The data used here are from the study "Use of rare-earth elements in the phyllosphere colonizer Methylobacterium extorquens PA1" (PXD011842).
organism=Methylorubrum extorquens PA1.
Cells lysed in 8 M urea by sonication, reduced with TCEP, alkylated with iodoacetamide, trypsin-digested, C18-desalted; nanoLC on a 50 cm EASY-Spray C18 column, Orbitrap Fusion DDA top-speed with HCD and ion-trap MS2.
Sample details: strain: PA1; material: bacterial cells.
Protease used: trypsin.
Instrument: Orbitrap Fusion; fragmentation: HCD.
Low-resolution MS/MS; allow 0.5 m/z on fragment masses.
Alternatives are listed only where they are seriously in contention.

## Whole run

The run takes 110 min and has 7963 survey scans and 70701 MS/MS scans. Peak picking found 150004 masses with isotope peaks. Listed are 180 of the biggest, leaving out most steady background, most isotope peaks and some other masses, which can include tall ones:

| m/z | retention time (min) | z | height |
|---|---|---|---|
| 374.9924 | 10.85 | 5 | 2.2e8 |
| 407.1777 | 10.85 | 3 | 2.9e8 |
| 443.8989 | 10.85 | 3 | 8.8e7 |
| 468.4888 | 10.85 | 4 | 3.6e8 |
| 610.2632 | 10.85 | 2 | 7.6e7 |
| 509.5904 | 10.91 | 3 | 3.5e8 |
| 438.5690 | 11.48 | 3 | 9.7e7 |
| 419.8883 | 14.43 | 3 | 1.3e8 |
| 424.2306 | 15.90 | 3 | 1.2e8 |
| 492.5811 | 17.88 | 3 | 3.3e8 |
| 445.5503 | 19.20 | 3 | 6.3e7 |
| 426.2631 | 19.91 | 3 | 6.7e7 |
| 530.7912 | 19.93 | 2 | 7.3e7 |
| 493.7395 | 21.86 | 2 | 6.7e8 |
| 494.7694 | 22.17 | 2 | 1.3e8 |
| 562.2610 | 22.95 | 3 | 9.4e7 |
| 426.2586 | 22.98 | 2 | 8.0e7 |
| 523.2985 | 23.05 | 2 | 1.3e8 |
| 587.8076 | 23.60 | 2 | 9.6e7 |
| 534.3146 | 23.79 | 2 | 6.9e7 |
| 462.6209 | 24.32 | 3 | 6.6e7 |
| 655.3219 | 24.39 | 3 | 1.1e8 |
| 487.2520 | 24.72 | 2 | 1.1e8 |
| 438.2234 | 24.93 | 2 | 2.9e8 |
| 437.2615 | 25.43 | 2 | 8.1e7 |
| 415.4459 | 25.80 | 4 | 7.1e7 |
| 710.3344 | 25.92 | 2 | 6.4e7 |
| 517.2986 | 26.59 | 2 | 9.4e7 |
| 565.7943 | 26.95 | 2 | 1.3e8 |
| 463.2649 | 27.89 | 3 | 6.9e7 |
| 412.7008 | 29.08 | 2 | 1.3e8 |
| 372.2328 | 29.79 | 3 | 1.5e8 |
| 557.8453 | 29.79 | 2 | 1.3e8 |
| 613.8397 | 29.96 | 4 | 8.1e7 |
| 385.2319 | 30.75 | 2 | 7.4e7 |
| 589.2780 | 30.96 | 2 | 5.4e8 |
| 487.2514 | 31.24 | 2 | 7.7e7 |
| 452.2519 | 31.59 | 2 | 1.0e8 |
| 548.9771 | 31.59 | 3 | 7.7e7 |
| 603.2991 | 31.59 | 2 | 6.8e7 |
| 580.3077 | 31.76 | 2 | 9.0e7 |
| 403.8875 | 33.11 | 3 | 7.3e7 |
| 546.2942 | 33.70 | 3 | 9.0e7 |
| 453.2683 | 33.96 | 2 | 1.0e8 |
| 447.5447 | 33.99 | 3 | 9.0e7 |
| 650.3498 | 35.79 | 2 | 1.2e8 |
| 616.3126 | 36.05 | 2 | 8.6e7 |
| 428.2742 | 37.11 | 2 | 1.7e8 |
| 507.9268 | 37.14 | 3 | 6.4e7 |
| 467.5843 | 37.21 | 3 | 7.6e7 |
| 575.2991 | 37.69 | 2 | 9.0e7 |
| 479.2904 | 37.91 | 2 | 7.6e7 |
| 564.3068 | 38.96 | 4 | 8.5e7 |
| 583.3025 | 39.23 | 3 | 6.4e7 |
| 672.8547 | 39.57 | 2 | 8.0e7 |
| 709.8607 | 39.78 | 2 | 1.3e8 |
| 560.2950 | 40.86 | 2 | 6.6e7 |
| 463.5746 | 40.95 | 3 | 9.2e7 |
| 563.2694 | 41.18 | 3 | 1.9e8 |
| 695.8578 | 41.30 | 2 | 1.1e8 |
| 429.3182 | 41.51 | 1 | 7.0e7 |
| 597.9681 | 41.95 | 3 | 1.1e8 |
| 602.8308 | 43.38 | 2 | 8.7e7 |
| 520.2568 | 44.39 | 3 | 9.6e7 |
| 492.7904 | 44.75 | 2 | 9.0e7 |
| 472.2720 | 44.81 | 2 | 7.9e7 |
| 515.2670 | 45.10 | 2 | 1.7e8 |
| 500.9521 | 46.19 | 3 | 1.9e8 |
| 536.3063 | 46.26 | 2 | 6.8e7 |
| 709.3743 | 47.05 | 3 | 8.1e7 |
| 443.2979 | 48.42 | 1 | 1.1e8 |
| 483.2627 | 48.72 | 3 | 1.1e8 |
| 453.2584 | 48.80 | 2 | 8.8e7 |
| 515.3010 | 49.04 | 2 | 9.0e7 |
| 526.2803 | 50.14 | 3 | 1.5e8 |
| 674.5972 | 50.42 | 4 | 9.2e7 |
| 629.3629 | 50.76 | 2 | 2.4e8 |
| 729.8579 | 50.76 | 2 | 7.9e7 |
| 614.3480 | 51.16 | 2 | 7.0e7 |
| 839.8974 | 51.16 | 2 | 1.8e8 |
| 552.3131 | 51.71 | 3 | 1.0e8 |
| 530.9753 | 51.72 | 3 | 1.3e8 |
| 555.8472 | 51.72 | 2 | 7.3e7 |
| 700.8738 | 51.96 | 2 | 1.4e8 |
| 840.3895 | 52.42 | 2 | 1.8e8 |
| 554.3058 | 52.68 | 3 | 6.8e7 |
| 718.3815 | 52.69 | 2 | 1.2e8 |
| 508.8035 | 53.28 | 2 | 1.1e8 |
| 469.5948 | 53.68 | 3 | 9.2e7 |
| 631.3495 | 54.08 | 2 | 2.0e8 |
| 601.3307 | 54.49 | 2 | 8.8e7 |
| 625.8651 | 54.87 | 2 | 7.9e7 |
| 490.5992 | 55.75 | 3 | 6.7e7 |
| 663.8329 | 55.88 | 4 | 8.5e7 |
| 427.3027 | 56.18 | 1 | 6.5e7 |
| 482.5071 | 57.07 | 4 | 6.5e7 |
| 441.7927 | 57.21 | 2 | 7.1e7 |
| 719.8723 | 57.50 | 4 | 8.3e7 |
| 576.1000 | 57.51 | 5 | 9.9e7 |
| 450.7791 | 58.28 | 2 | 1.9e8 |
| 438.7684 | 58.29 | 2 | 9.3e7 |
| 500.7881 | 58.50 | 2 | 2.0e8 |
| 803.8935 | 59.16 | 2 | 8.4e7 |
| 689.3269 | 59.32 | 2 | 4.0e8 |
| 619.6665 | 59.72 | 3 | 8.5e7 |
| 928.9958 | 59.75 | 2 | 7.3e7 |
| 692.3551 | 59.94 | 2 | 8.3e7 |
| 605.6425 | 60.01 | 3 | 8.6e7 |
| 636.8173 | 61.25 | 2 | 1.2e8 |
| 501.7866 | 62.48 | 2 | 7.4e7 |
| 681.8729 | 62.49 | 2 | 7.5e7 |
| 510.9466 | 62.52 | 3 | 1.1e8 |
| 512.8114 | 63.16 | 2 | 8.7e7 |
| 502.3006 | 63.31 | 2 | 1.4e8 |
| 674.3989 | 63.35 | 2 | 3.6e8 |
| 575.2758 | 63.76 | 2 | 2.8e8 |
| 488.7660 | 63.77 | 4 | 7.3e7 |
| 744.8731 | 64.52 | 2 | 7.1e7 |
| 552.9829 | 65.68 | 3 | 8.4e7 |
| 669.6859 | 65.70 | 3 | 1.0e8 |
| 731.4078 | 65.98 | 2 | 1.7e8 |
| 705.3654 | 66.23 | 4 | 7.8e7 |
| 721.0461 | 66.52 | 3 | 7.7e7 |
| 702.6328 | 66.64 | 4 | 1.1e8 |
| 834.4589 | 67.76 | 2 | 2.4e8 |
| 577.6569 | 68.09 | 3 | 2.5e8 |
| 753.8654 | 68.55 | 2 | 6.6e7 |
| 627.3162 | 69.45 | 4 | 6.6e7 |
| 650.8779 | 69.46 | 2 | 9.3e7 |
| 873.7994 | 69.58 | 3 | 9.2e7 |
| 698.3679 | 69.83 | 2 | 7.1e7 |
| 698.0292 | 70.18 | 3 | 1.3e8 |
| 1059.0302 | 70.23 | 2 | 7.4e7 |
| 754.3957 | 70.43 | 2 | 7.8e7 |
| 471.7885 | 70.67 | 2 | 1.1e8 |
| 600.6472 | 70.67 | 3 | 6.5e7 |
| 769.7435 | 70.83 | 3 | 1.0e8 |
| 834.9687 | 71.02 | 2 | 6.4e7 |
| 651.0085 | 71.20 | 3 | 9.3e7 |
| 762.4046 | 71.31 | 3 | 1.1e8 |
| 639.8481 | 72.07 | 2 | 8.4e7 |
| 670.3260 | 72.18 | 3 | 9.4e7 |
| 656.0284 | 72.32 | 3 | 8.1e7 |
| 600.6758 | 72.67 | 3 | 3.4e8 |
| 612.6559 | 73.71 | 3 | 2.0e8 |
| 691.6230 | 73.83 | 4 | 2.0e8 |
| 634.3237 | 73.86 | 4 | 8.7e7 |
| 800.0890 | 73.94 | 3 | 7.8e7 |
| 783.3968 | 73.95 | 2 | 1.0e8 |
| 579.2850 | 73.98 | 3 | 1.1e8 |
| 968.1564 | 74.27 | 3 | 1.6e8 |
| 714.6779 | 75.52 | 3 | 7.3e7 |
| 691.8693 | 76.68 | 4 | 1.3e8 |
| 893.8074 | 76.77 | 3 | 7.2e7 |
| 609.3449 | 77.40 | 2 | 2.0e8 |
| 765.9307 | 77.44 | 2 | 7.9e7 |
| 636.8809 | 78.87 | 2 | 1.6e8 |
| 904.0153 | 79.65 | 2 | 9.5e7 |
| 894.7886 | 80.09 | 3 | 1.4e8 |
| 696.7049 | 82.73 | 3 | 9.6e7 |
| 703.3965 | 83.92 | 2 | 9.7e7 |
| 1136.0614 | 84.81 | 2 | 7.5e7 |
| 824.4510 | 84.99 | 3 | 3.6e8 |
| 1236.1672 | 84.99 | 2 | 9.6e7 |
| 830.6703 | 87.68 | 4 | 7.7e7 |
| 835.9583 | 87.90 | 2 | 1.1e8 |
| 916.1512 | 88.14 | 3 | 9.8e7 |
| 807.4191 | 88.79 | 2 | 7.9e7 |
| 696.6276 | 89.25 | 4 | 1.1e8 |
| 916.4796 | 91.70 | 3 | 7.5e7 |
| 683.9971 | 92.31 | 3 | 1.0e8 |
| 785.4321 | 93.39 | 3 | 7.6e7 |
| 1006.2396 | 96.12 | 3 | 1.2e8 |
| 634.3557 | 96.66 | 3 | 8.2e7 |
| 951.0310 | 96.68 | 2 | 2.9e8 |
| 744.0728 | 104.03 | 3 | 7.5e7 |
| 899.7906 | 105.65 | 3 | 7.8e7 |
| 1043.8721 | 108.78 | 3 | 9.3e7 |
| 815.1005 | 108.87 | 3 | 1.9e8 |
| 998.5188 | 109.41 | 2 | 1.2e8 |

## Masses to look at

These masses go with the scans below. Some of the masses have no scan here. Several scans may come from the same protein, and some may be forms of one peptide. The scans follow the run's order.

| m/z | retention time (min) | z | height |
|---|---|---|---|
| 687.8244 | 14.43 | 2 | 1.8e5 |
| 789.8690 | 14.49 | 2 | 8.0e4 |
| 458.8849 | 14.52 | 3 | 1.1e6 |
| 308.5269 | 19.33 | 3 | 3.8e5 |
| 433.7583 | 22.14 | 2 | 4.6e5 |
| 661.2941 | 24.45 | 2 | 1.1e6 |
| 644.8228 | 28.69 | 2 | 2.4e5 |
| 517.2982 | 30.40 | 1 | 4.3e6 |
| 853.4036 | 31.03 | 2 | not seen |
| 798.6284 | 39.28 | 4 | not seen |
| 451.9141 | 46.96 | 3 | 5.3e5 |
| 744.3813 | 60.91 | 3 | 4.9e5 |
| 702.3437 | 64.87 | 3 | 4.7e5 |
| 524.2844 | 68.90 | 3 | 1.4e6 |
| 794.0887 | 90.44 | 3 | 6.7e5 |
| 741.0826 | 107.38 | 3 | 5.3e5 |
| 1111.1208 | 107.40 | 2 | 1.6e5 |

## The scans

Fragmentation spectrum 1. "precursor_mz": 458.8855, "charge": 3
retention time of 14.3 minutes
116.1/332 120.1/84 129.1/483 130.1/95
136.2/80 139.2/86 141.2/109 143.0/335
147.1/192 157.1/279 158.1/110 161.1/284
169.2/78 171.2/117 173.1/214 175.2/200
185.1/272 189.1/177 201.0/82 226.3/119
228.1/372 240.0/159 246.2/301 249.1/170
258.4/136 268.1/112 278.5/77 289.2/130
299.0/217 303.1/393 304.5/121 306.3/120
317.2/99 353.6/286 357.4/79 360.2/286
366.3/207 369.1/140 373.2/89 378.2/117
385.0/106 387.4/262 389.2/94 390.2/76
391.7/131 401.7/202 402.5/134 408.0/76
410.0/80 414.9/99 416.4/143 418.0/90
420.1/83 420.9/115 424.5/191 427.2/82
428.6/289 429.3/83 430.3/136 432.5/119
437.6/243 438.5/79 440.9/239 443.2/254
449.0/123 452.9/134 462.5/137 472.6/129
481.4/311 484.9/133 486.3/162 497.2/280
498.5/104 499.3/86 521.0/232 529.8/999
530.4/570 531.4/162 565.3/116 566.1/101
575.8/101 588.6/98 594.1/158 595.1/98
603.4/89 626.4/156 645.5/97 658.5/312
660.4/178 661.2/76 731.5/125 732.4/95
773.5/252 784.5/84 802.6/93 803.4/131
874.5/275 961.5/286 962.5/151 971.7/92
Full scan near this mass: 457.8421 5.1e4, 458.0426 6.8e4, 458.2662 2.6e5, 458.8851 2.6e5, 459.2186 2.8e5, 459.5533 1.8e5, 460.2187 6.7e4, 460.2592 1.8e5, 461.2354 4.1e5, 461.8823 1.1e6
Fragment assignments: 175.2 y1 | 303.1 y2 | 360.2 y3 | 497.2 y4 | 626.4 y5 | 773.5 y6 | 387.4 y6^2 | 874.5 y7 | 961.5 y8 | 481.4 y8^2 | 529.8 y9^2 | 565.3 y10^2 | 594.1 y11^2 | 189.1 b2 | 246.2 b3 | 317.2 b4 | 228.1 b3-H2O | 161.1 a2 | 120.1 imm. F | 962.5 y8+i
Ranking: {"STGAPSTFEHGQR": "99%"}

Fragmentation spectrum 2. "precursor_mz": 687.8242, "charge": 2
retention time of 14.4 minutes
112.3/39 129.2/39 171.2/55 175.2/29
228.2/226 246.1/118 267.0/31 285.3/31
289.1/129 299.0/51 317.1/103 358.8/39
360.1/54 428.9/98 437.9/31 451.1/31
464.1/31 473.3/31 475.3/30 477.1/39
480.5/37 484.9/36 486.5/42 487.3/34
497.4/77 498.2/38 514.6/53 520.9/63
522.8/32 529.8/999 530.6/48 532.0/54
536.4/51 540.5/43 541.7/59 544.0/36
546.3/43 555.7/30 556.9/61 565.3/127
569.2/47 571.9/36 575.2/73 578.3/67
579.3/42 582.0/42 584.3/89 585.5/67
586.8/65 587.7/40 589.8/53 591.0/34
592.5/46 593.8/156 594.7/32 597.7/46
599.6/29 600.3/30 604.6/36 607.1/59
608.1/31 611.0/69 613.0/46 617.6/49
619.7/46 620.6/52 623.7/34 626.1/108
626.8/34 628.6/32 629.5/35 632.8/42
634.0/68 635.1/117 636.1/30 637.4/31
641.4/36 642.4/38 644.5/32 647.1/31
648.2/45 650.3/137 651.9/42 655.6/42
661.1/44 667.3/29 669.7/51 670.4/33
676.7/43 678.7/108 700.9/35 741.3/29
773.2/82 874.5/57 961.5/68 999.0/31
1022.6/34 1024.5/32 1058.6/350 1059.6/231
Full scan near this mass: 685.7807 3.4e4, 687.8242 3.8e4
The same neutral mass as scan 1, in a different charge state and at about the same time. Shared peaks include that scan's y1, y3, y5, y6, y8, y9^2, y10^2 and y11^2.
Fragment assignments: 175.2 y1 | 360.1 y3 | 626.1 y5 | 773.2 y6 | 961.5 y8 | 1058.6 y9 | 529.8 y9^2 | 565.3 y10^2 | 593.8 y11^2 | 246.1 b3 | 317.1 b4 | 428.9 y7-H2O^2 | 228.2 b3-H2O | 299.0 b4-H2O | 584.3 b7-H2O | 289.1 a4 | 678.7 precursor-H2O^2 | 1059.6 y9+i
Ranking: {"STGAPSTFEHGQR": "99%"}

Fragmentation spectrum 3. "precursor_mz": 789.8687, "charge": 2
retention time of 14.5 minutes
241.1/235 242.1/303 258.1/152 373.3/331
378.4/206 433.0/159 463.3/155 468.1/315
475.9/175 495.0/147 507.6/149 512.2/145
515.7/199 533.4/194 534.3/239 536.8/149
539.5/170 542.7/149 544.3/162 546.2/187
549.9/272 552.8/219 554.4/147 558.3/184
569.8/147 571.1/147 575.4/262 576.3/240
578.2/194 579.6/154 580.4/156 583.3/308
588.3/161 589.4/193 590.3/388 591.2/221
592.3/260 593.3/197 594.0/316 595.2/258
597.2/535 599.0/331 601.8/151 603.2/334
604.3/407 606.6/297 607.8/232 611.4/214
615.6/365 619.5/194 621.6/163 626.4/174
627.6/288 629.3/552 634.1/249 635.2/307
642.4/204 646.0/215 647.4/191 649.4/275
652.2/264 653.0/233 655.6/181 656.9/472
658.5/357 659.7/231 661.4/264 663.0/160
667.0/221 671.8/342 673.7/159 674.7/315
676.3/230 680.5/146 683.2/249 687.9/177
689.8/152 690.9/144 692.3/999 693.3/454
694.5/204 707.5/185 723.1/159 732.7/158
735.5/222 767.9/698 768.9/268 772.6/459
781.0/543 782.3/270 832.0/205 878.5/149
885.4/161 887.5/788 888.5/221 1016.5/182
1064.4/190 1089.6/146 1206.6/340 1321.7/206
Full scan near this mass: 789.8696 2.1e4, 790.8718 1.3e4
Fragment assignments: 463.3 y4 | 692.3 y6 | 878.5 y8 | 1206.6 y12 | 1321.7 y13 | 661.4 y13^2 | 258.1 b2 | 373.3 b3 | 772.6 b8 | 887.5 b9 | 241.1 b2-NH3 | 583.3 b6-NH3 | 781.0 precursor-H2O^2 | 693.3 y6+i | 888.5 b9+i
Ranking: {"TRDLGGTADTQAC[Carbamidomethyl]GR": "99%"}

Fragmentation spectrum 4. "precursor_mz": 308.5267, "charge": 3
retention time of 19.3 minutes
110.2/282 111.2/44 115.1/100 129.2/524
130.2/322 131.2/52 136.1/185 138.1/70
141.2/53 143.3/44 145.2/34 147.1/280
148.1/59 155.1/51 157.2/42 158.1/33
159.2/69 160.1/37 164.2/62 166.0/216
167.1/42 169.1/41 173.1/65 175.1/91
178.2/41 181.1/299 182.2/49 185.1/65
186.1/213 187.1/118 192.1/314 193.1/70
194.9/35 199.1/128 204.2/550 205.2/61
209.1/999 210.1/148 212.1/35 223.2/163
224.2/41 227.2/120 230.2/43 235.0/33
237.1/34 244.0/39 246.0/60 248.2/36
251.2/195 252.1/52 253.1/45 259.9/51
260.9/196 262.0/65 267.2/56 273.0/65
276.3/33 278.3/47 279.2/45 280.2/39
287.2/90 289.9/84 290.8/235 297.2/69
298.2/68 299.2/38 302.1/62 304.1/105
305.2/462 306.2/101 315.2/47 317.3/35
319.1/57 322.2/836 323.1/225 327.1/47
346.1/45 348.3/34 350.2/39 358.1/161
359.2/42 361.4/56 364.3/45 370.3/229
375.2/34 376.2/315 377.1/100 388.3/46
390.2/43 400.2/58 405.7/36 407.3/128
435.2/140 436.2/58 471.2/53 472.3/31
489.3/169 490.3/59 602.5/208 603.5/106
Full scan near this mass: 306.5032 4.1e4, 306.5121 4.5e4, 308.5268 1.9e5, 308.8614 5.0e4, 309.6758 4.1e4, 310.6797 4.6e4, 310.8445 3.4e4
Fragment assignments: 147.1 y1 | 204.2 y2 | 305.2 y3 | 376.2 y4 | 489.3 y5 | 602.5 y6 | 370.3 y7^2 | 185.1 b2 | 322.2 b3 | 435.2 b4 | 129.2 y1-H2O | 186.1 y2-H2O | 287.2 y3-H2O | 304.1 b3-H2O | 209.1 b4-H2O^2 | 110.2 imm. H | 377.1 y4+i | 490.3 y5+i | 603.5 y6+i
Ranking: {"IAHLIATGK": "99%"}

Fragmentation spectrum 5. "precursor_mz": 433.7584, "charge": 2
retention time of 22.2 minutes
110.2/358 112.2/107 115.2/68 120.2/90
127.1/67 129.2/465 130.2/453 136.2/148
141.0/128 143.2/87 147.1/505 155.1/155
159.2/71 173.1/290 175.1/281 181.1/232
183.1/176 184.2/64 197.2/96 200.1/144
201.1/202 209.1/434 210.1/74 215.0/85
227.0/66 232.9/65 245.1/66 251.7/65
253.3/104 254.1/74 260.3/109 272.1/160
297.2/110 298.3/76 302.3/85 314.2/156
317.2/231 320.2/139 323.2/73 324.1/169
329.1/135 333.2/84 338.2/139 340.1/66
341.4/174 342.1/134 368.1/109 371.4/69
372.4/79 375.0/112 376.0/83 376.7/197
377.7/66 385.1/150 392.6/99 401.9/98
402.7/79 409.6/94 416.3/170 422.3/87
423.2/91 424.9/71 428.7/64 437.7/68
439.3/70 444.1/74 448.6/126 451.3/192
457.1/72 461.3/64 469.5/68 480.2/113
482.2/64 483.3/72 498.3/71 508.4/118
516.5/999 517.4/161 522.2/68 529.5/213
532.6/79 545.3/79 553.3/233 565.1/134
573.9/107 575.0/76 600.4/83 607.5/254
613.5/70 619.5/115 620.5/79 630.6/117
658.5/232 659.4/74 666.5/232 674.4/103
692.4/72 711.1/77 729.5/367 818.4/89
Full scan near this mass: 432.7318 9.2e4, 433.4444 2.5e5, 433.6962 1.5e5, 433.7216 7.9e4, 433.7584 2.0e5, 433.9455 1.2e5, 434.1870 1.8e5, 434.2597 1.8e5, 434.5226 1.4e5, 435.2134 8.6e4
Fragment assignments: 147.1 y1 | 260.3 y2 | 317.2 y3 | 416.3 y4 | 529.5 y5 | 658.5 y6 | 729.5 y7 | 209.1 b2 | 338.2 b3 | 451.3 b4 | 129.2 y1-H2O | 320.2 b3-H2O | 181.1 a2 | 692.4 a7 | 659.4 y6+i
Ranking: {"HAELVGLK": "99%"}

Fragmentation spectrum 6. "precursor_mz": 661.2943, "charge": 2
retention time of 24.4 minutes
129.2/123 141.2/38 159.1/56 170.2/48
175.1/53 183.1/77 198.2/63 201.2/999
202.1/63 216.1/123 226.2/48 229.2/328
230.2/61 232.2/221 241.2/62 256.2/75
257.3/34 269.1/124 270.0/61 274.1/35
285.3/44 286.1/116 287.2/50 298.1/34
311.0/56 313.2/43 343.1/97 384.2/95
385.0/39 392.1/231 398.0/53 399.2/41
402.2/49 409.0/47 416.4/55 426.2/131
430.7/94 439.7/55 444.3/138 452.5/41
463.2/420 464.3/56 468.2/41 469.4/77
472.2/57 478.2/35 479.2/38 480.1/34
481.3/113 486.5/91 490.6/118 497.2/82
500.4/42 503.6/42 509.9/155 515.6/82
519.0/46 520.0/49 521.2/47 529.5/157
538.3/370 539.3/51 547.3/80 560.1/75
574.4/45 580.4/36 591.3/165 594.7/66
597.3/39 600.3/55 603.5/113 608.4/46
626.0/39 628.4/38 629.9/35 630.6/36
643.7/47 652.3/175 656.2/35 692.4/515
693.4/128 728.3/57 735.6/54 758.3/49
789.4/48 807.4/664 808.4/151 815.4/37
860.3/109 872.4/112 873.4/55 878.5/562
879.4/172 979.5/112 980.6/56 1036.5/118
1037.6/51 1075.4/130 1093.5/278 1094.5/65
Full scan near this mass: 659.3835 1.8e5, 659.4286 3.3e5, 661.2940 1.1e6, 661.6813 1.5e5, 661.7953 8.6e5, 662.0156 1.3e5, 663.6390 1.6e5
Relative to scan 3, this peptide measures about 257.15 Da lighter. Shared peaks include scan 3's y4, y6 and y8.
Fragment assignments: 175.1 y1 | 232.2 y2 | 463.2 y4 | 591.3 y5 | 692.4 y6 | 807.4 y7 | 878.5 y8 | 979.5 y9 | 1036.5 y10 | 1093.5 y11 | 547.3 y11^2 | 229.2 b2 | 286.1 b3 | 444.3 b5 | 789.4 y7-H2O | 860.3 y8-H2O | 481.3 y9-H2O^2 | 509.9 y10-H2O^2 | 1075.4 y11-H2O | 538.3 y11-H2O^2 | 426.2 b5-H2O | 497.2 b6-H2O | 201.2 a2 | 652.3 precursor-H2O^2 | 464.3 y4+i | 693.4 y6+i | 808.4 y7+i | 879.4 y8+i | 980.6 y9+i | 1037.6 y10+i | 1094.5 y11+i
Ranking: {"DLGGTADTQAC[Carbamidomethyl]GR": "99%"}

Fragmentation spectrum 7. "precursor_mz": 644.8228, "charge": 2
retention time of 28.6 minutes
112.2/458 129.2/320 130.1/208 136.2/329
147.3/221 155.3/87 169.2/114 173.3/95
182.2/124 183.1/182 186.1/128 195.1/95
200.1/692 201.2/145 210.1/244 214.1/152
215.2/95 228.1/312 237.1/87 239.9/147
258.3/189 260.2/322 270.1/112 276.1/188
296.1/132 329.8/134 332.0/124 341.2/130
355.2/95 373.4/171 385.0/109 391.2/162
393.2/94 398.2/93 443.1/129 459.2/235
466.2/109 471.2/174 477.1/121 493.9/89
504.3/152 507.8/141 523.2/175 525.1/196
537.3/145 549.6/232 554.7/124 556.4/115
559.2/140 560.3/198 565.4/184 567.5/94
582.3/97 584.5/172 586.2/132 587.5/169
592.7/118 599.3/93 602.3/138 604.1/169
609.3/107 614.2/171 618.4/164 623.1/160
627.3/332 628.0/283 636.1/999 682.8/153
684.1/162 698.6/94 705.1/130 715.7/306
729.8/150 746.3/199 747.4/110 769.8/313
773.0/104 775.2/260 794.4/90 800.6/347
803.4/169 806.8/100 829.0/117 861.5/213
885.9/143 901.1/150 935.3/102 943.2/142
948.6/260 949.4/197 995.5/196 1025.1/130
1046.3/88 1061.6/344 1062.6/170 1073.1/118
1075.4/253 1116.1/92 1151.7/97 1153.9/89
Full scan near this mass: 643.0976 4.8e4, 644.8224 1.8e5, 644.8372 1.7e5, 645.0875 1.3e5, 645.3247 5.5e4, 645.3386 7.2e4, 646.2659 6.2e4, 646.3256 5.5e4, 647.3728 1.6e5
Fragment assignments: 147.3 y1 | 276.1 y2 | 391.2 y3 | 504.3 y4 | 618.4 y5 | 746.3 y6 | 861.5 y7 | 948.6 y8 | 1061.6 y9 | 228.1 b2 | 341.2 b3 | 129.2 y1-H2O | 258.3 y2-H2O | 210.1 b2-H2O | 995.5 b9-H2O | 200.1 a2 | 636.1 precursor-H2O^2 | 747.4 y6+i | 949.4 y8+i | 1062.6 y9+i
Ranking: {"QVISDQNIDEK": "99%"}

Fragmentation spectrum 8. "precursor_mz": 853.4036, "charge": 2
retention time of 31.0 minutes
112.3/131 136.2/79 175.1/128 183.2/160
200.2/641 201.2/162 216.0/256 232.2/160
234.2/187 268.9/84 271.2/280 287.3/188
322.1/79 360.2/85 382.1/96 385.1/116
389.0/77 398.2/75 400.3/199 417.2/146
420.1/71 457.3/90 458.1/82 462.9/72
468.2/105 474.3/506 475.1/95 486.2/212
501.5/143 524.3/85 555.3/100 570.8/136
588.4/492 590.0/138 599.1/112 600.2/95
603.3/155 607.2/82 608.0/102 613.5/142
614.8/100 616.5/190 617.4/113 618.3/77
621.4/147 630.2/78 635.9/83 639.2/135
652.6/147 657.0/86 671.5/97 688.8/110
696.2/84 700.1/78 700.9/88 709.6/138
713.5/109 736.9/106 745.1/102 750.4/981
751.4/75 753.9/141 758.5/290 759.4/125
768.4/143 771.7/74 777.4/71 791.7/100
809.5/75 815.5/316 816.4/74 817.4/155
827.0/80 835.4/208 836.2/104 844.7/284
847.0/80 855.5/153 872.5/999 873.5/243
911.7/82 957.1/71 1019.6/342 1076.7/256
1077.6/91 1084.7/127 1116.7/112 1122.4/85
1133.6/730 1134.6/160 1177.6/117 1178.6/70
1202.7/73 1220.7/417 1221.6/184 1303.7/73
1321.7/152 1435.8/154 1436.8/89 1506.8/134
Fragment assignments: 175.1 y1 | 232.2 y2 | 360.2 y3 | 417.2 y4 | 474.3 y5 | 588.4 y6 | 758.5 y8 | 815.5 y9 | 872.5 y10 | 1019.6 y11 | 1076.7 y12 | 1133.6 y13 | 1220.7 y14 | 1321.7 y15 | 1435.8 y16 | 1506.8 y17 | 200.2 b2 | 271.2 b3 | 486.2 b5 | 457.3 y5-NH3 | 855.5 y10-NH3 | 1202.7 y14-H2O | 1303.7 y15-H2O | 183.2 b2-NH3 | 555.3 b6-H2O | 817.4 b9-NH3 | 844.7 precursor-H2O^2 | 475.1 y5+i | 759.4 y8+i | 873.5 y10+i | 1077.6 y12+i | 1134.6 y13+i | 1221.6 y14+i | 1436.8 y16+i
Ranking: {"AQANTSGGFGGGLNGGQGR": "99%"}

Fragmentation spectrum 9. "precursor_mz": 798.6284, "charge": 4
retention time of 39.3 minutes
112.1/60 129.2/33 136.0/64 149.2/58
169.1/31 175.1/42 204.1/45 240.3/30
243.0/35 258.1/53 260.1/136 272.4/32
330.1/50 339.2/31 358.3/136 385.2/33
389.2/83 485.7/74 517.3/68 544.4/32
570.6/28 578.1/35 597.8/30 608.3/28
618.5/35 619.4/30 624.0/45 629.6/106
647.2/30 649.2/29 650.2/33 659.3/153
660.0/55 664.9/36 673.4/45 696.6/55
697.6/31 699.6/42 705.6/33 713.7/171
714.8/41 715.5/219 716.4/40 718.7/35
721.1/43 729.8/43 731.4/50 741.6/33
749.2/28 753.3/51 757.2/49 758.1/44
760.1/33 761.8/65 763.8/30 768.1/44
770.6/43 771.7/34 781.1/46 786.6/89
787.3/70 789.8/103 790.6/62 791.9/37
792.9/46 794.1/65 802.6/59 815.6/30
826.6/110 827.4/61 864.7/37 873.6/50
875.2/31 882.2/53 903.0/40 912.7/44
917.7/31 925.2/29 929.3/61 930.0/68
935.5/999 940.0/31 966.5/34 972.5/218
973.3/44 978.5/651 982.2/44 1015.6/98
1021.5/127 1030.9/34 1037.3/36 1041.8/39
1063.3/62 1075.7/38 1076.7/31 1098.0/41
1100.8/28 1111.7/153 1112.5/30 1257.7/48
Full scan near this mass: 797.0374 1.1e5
Fragment assignments: 175.1 y1 | 618.5 y6 | 786.6 y8 | 873.6 y9 | 1041.8 y11 | 935.5 y27^3 | 978.5 y28^3 | 260.1 b2 | 389.2 b3 | 1111.7 b20^2 | 972.5 y28-H2O^3 | 358.3 y7^2 or b6^2 | 715.5 y7 or b6 | 826.6 b23^3 or y24^3
Ranking: {"MQEPNDAHGAFRPRPSDDEAPSAPTSIAAR": "99%"}

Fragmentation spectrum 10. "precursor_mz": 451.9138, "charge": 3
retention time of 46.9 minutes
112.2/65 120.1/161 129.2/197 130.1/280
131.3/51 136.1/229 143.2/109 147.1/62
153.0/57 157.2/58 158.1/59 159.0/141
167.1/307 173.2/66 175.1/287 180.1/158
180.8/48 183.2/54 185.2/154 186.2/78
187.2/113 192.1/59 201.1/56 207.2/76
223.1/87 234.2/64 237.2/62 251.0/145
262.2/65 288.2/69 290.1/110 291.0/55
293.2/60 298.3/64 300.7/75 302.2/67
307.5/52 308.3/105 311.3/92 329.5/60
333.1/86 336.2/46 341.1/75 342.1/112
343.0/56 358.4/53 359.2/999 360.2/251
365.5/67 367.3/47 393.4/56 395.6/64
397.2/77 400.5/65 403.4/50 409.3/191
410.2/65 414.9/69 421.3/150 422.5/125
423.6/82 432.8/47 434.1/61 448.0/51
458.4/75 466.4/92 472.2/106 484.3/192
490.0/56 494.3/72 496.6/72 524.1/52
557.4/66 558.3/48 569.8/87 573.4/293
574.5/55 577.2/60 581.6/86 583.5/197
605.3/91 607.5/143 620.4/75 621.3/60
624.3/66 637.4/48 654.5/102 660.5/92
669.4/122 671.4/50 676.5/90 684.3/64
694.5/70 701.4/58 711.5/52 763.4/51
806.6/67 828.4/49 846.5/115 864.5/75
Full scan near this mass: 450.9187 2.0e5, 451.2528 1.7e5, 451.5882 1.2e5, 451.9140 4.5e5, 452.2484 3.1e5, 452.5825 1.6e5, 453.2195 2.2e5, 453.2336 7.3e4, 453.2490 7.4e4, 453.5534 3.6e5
Fragment assignments: 175.1 y1 | 262.2 y2 | 359.2 y3 | 472.2 y4 | 573.4 y5 | 660.5 y6 | 251.0 b2 | 308.3 b3 | 421.3 b4 | 607.5 b5 | 342.1 y3-NH3 | 290.1 b3-H2O | 223.1 a2 | 159.0 imm. W | 360.2 y3+i | 574.5 y5+i
Ranking: {"IHGLWSSTIPSR": "99%"}

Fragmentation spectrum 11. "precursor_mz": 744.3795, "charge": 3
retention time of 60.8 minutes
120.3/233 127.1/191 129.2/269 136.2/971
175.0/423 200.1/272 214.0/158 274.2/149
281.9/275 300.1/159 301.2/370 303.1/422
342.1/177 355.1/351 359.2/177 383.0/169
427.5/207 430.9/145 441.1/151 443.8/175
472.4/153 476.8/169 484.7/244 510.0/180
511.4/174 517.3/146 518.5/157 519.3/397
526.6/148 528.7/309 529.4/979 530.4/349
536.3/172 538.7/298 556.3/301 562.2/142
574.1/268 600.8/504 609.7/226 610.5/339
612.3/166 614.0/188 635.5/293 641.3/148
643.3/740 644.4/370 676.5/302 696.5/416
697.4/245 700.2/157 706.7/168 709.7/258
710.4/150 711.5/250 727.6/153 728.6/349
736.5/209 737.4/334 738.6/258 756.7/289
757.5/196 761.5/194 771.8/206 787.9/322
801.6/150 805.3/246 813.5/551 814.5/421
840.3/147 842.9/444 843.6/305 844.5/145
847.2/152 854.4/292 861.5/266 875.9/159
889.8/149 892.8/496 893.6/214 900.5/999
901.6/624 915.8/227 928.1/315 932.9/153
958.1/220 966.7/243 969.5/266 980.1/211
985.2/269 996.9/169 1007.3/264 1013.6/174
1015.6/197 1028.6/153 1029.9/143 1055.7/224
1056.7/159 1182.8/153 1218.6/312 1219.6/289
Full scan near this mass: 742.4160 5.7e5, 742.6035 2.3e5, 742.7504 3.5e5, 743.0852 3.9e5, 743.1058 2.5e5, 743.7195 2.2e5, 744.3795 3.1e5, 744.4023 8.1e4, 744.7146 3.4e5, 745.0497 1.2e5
Fragment assignments: 303.1 y2 | 529.4 y4 | 643.3 y5 | 813.5 y7 | 900.5 y8 | 1013.6 y9 | 696.5 y13^2 | 274.2 b3 | 711.5 b7 | 840.3 b8 | 1055.7 b11 | 528.7 b11^2 | 1218.6 b12 | 609.7 b12^2 | 175.0 y1 or a2 | 136.2 imm. Y | 530.4 y4+i | 644.4 y5+i | 901.6 y8+i | 1056.7 b11+i | 1219.6 b12+i
Ranking: {"AMAALRPEGASYLSGLNPEQR": "99%"}

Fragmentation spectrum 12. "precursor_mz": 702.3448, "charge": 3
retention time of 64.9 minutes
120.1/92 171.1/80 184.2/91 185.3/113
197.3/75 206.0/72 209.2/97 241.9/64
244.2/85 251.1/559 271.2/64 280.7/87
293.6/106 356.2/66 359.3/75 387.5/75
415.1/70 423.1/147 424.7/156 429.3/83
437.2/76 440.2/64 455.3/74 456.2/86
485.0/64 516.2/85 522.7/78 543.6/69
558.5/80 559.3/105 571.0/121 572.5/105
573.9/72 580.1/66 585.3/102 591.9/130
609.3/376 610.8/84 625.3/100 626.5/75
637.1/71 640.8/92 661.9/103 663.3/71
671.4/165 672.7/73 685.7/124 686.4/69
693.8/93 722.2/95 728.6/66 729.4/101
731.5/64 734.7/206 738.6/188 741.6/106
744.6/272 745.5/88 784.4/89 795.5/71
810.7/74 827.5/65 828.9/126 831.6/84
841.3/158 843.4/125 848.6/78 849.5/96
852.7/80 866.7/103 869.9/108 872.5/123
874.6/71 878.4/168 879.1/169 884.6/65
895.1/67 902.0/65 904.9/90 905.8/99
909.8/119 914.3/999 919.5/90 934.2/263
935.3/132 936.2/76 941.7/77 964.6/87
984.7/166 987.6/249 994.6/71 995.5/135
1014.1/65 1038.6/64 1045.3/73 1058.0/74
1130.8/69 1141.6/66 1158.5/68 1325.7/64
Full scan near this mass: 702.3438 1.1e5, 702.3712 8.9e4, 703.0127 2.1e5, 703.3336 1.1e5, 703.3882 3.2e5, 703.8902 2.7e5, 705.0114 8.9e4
Fragment assignments: 423.1 y3 | 609.3 y5 | 866.7 y7 | 878.4 y15^2 | 914.3 y16^2 | 987.6 y17^2 | 637.1 b6 | 571.0 b10^2 | 849.5 y7-NH3 | 251.1 a2 | 120.1 imm. F
Ranking: {"MFAGTEREFAVQESVFTR": "90%"}

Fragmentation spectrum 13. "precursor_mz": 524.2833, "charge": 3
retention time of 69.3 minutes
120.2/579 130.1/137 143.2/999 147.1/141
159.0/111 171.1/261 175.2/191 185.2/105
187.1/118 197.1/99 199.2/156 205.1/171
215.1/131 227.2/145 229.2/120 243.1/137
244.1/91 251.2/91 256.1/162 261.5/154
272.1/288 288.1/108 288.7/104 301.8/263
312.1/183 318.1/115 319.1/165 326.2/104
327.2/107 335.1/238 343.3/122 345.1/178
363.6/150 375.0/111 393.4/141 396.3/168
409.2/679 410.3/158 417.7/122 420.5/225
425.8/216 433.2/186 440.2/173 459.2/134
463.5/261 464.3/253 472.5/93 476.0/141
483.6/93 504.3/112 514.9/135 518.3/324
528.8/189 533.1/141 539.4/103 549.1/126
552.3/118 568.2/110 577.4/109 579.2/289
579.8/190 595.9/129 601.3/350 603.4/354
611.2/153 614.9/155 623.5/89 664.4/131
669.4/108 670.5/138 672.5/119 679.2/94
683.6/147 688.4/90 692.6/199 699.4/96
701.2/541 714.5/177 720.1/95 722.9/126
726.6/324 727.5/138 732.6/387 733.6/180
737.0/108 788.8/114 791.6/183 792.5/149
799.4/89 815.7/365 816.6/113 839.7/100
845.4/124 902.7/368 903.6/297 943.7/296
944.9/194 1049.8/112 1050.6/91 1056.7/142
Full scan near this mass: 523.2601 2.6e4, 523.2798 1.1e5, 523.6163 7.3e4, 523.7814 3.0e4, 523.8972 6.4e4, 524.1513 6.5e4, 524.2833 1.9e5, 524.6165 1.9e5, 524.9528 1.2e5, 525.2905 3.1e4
Fragment assignments: 175.2 y1 | 393.4 y3 | 601.3 y5 | 714.5 y6 | 815.7 y7 | 943.7 y8 | 472.5 y8^2 | 1056.7 y9 | 528.8 y9^2 | 614.9 y11^2 | 672.5 y12^2 | 701.2 y13^2 | 171.1 b2 | 343.3 b4 | 143.2 a2 | 518.3 precursor-H2O^3 | 120.2 imm. F | 816.6 y7+i | 944.9 y8+i
Ranking: {"GLGDATLQTLHAFAR": "99%"}

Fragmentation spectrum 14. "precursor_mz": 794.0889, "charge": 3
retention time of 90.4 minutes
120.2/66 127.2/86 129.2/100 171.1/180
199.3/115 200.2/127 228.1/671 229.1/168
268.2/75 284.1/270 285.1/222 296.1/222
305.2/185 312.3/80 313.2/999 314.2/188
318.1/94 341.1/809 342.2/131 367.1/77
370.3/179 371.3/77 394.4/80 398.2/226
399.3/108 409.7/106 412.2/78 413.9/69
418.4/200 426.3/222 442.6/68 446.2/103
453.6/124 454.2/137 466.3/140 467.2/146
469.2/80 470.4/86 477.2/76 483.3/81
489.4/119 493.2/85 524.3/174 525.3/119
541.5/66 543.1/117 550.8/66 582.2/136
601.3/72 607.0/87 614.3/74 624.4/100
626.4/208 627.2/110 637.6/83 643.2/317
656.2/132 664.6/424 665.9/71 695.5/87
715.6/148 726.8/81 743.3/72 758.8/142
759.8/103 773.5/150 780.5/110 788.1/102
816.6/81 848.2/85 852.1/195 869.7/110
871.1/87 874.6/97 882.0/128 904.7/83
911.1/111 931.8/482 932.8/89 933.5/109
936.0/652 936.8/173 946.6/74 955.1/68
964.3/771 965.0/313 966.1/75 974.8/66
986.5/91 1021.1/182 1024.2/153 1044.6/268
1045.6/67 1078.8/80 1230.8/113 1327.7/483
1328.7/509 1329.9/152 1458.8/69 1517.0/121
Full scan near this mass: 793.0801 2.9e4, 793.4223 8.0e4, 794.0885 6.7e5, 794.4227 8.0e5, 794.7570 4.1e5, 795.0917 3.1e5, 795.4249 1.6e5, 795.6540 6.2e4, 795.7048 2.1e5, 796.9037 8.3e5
Fragment assignments: 305.2 y3 | 418.4 y4 | 489.4 y5 | 626.4 y6 | 773.5 y7 | 874.6 y8 | 466.3 y9^2 | 1044.6 y10 | 1230.8 y11 | 1327.7 y12 | 664.6 y12^2 | 1458.8 y13 | 936.0 y18^2 | 964.3 y19^2 | 643.2 y19^3 | 171.1 b2 | 228.1 b3 | 341.1 b4 | 454.2 b5 | 946.6 b19^2 | 955.1 y19-H2O^2 | 200.2 a3 | 426.3 a5 | 483.3 a6 | 788.1 precursor-H2O^3 | 120.2 imm. F | 627.2 y6+i | 1045.6 y10+i
Ranking: {"IGGLIGPAGEGMPWLGTFHAIGTK": "99%"}

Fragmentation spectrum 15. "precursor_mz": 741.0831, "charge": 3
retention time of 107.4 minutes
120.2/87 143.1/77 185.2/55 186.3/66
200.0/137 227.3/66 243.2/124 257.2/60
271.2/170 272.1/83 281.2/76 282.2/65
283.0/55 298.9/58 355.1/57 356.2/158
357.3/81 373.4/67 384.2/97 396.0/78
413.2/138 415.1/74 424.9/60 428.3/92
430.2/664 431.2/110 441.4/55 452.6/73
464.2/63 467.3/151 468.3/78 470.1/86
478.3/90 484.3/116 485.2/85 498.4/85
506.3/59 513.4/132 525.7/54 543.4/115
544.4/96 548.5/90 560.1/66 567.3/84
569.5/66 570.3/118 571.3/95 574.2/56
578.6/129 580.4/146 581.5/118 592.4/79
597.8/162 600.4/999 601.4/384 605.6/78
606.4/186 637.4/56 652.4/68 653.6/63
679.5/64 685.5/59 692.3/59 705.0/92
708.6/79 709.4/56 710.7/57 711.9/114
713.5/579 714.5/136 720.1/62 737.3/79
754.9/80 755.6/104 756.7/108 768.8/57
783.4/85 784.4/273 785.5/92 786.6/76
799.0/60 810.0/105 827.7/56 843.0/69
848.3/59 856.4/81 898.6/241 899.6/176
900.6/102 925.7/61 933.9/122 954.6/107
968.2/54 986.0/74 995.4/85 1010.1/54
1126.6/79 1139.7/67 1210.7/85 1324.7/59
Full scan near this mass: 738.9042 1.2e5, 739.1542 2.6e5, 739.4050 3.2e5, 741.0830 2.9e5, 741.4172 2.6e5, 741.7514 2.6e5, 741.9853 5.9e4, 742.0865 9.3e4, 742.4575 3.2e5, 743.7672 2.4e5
Fragment assignments: 430.2 y4 | 543.4 y5 | 600.4 y6 | 713.5 y7 | 784.4 y8 | 898.6 y9 | 143.1 b2 | 200.0 b3 | 271.2 b4 | 384.2 b5 | 954.6 b10 | 513.4 b11^2 | 1139.7 b12 | 1210.7 b13 | 754.9 b16^2 | 413.2 y4-NH3 | 467.3 b6-H2O | 580.4 b7-H2O | 243.2 a4 or b6^2 | 570.3 b12^2 or a7 | 431.2 y4+i | 601.4 y6+i | 714.5 y7+i | 785.5 y8+i | 899.6 y9+i
Ranking: {"AAGALTLEQVANALNALGIPSAR": "99%"}

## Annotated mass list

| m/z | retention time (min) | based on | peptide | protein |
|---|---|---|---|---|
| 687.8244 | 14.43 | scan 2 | STGAPSTFEHGQR | DNA 3'-5' helicase (A0AAX3WIN6) |
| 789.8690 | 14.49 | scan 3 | TRDLGGTADTQAC[Carbamidomethyl]GR | ttuC |
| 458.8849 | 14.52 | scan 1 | STGAPSTFEHGQR | DNA 3'-5' helicase (A0AAX3WIN6) |
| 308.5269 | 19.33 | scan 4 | IAHLIATGK | DNA 3'-5' helicase (A0AAX3WIN6) |
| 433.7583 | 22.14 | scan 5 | HAELVGLK | DNA 3'-5' helicase (A0AAX3WIN6) |
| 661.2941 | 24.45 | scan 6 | DLGGTADTQAC[Carbamidomethyl]GR | ttuC |
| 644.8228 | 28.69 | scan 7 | QVISDQNIDEK | DNA 3'-5' helicase (A0AAX3WIN6) |
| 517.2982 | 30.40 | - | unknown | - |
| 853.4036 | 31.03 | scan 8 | AQANTSGGFGGGLNGGQGR | a variant or close relative of DNA 3'-5' helicase (A0AAX3WIN6) |
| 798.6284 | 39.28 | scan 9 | MQEPNDAHGAFRPRPSDDEAPSAPTSIAAR | DNA 3'-5' helicase (A0AAX3WIN6) |
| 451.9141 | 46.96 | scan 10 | IHGLWSSTIPSR | DNA 3'-5' helicase (A0AAX3WIN6) |
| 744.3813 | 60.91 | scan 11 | AMAALRPEGASYLSGLNPEQR | DNA 3'-5' helicase (A0AAX3WIN6) |
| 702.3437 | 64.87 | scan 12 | MFAGTEREFAVQESVFTR | ttuC |
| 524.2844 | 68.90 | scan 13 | GLGDATLQTLHAFAR | DNA 3'-5' helicase (A0AAX3WIN6) |
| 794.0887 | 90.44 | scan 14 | IGGLIGPAGEGMPWLGTFHAIGTK | a variant or close relative of DNA 3'-5' helicase (A0AAX3WIN6) |
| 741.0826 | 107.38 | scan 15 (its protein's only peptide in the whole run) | AAGALTLEQVANALNALGIPSAR | Resolvase/invertase-type recombinase catalytic domain-containing protein (A0A2N9AN59) (rests on one peptide) |
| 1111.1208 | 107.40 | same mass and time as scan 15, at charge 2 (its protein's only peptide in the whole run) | AAGALTLEQVANALNALGIPSAR | Resolvase/invertase-type recombinase catalytic domain-containing protein (A0A2N9AN59) (rests on one peptide) |

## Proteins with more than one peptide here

- Scans 1, 2, 4, 5, 7, 8, 9, 10, 11, 13 and 14: 10 peptides of DNA 3'-5' helicase (KEC54_01365, A0AAX3WIN6, Methylorubrum extorquens) or of its close relatives.
- Scans 3, 6 and 12: 3 peptides of D-malate dehydrogenase [decarboxylating] (ttuC, A0A2N9AIL6, Methylorubrum extorquens). These scans cover residues 150-167 and 338-352 of its 359 residues.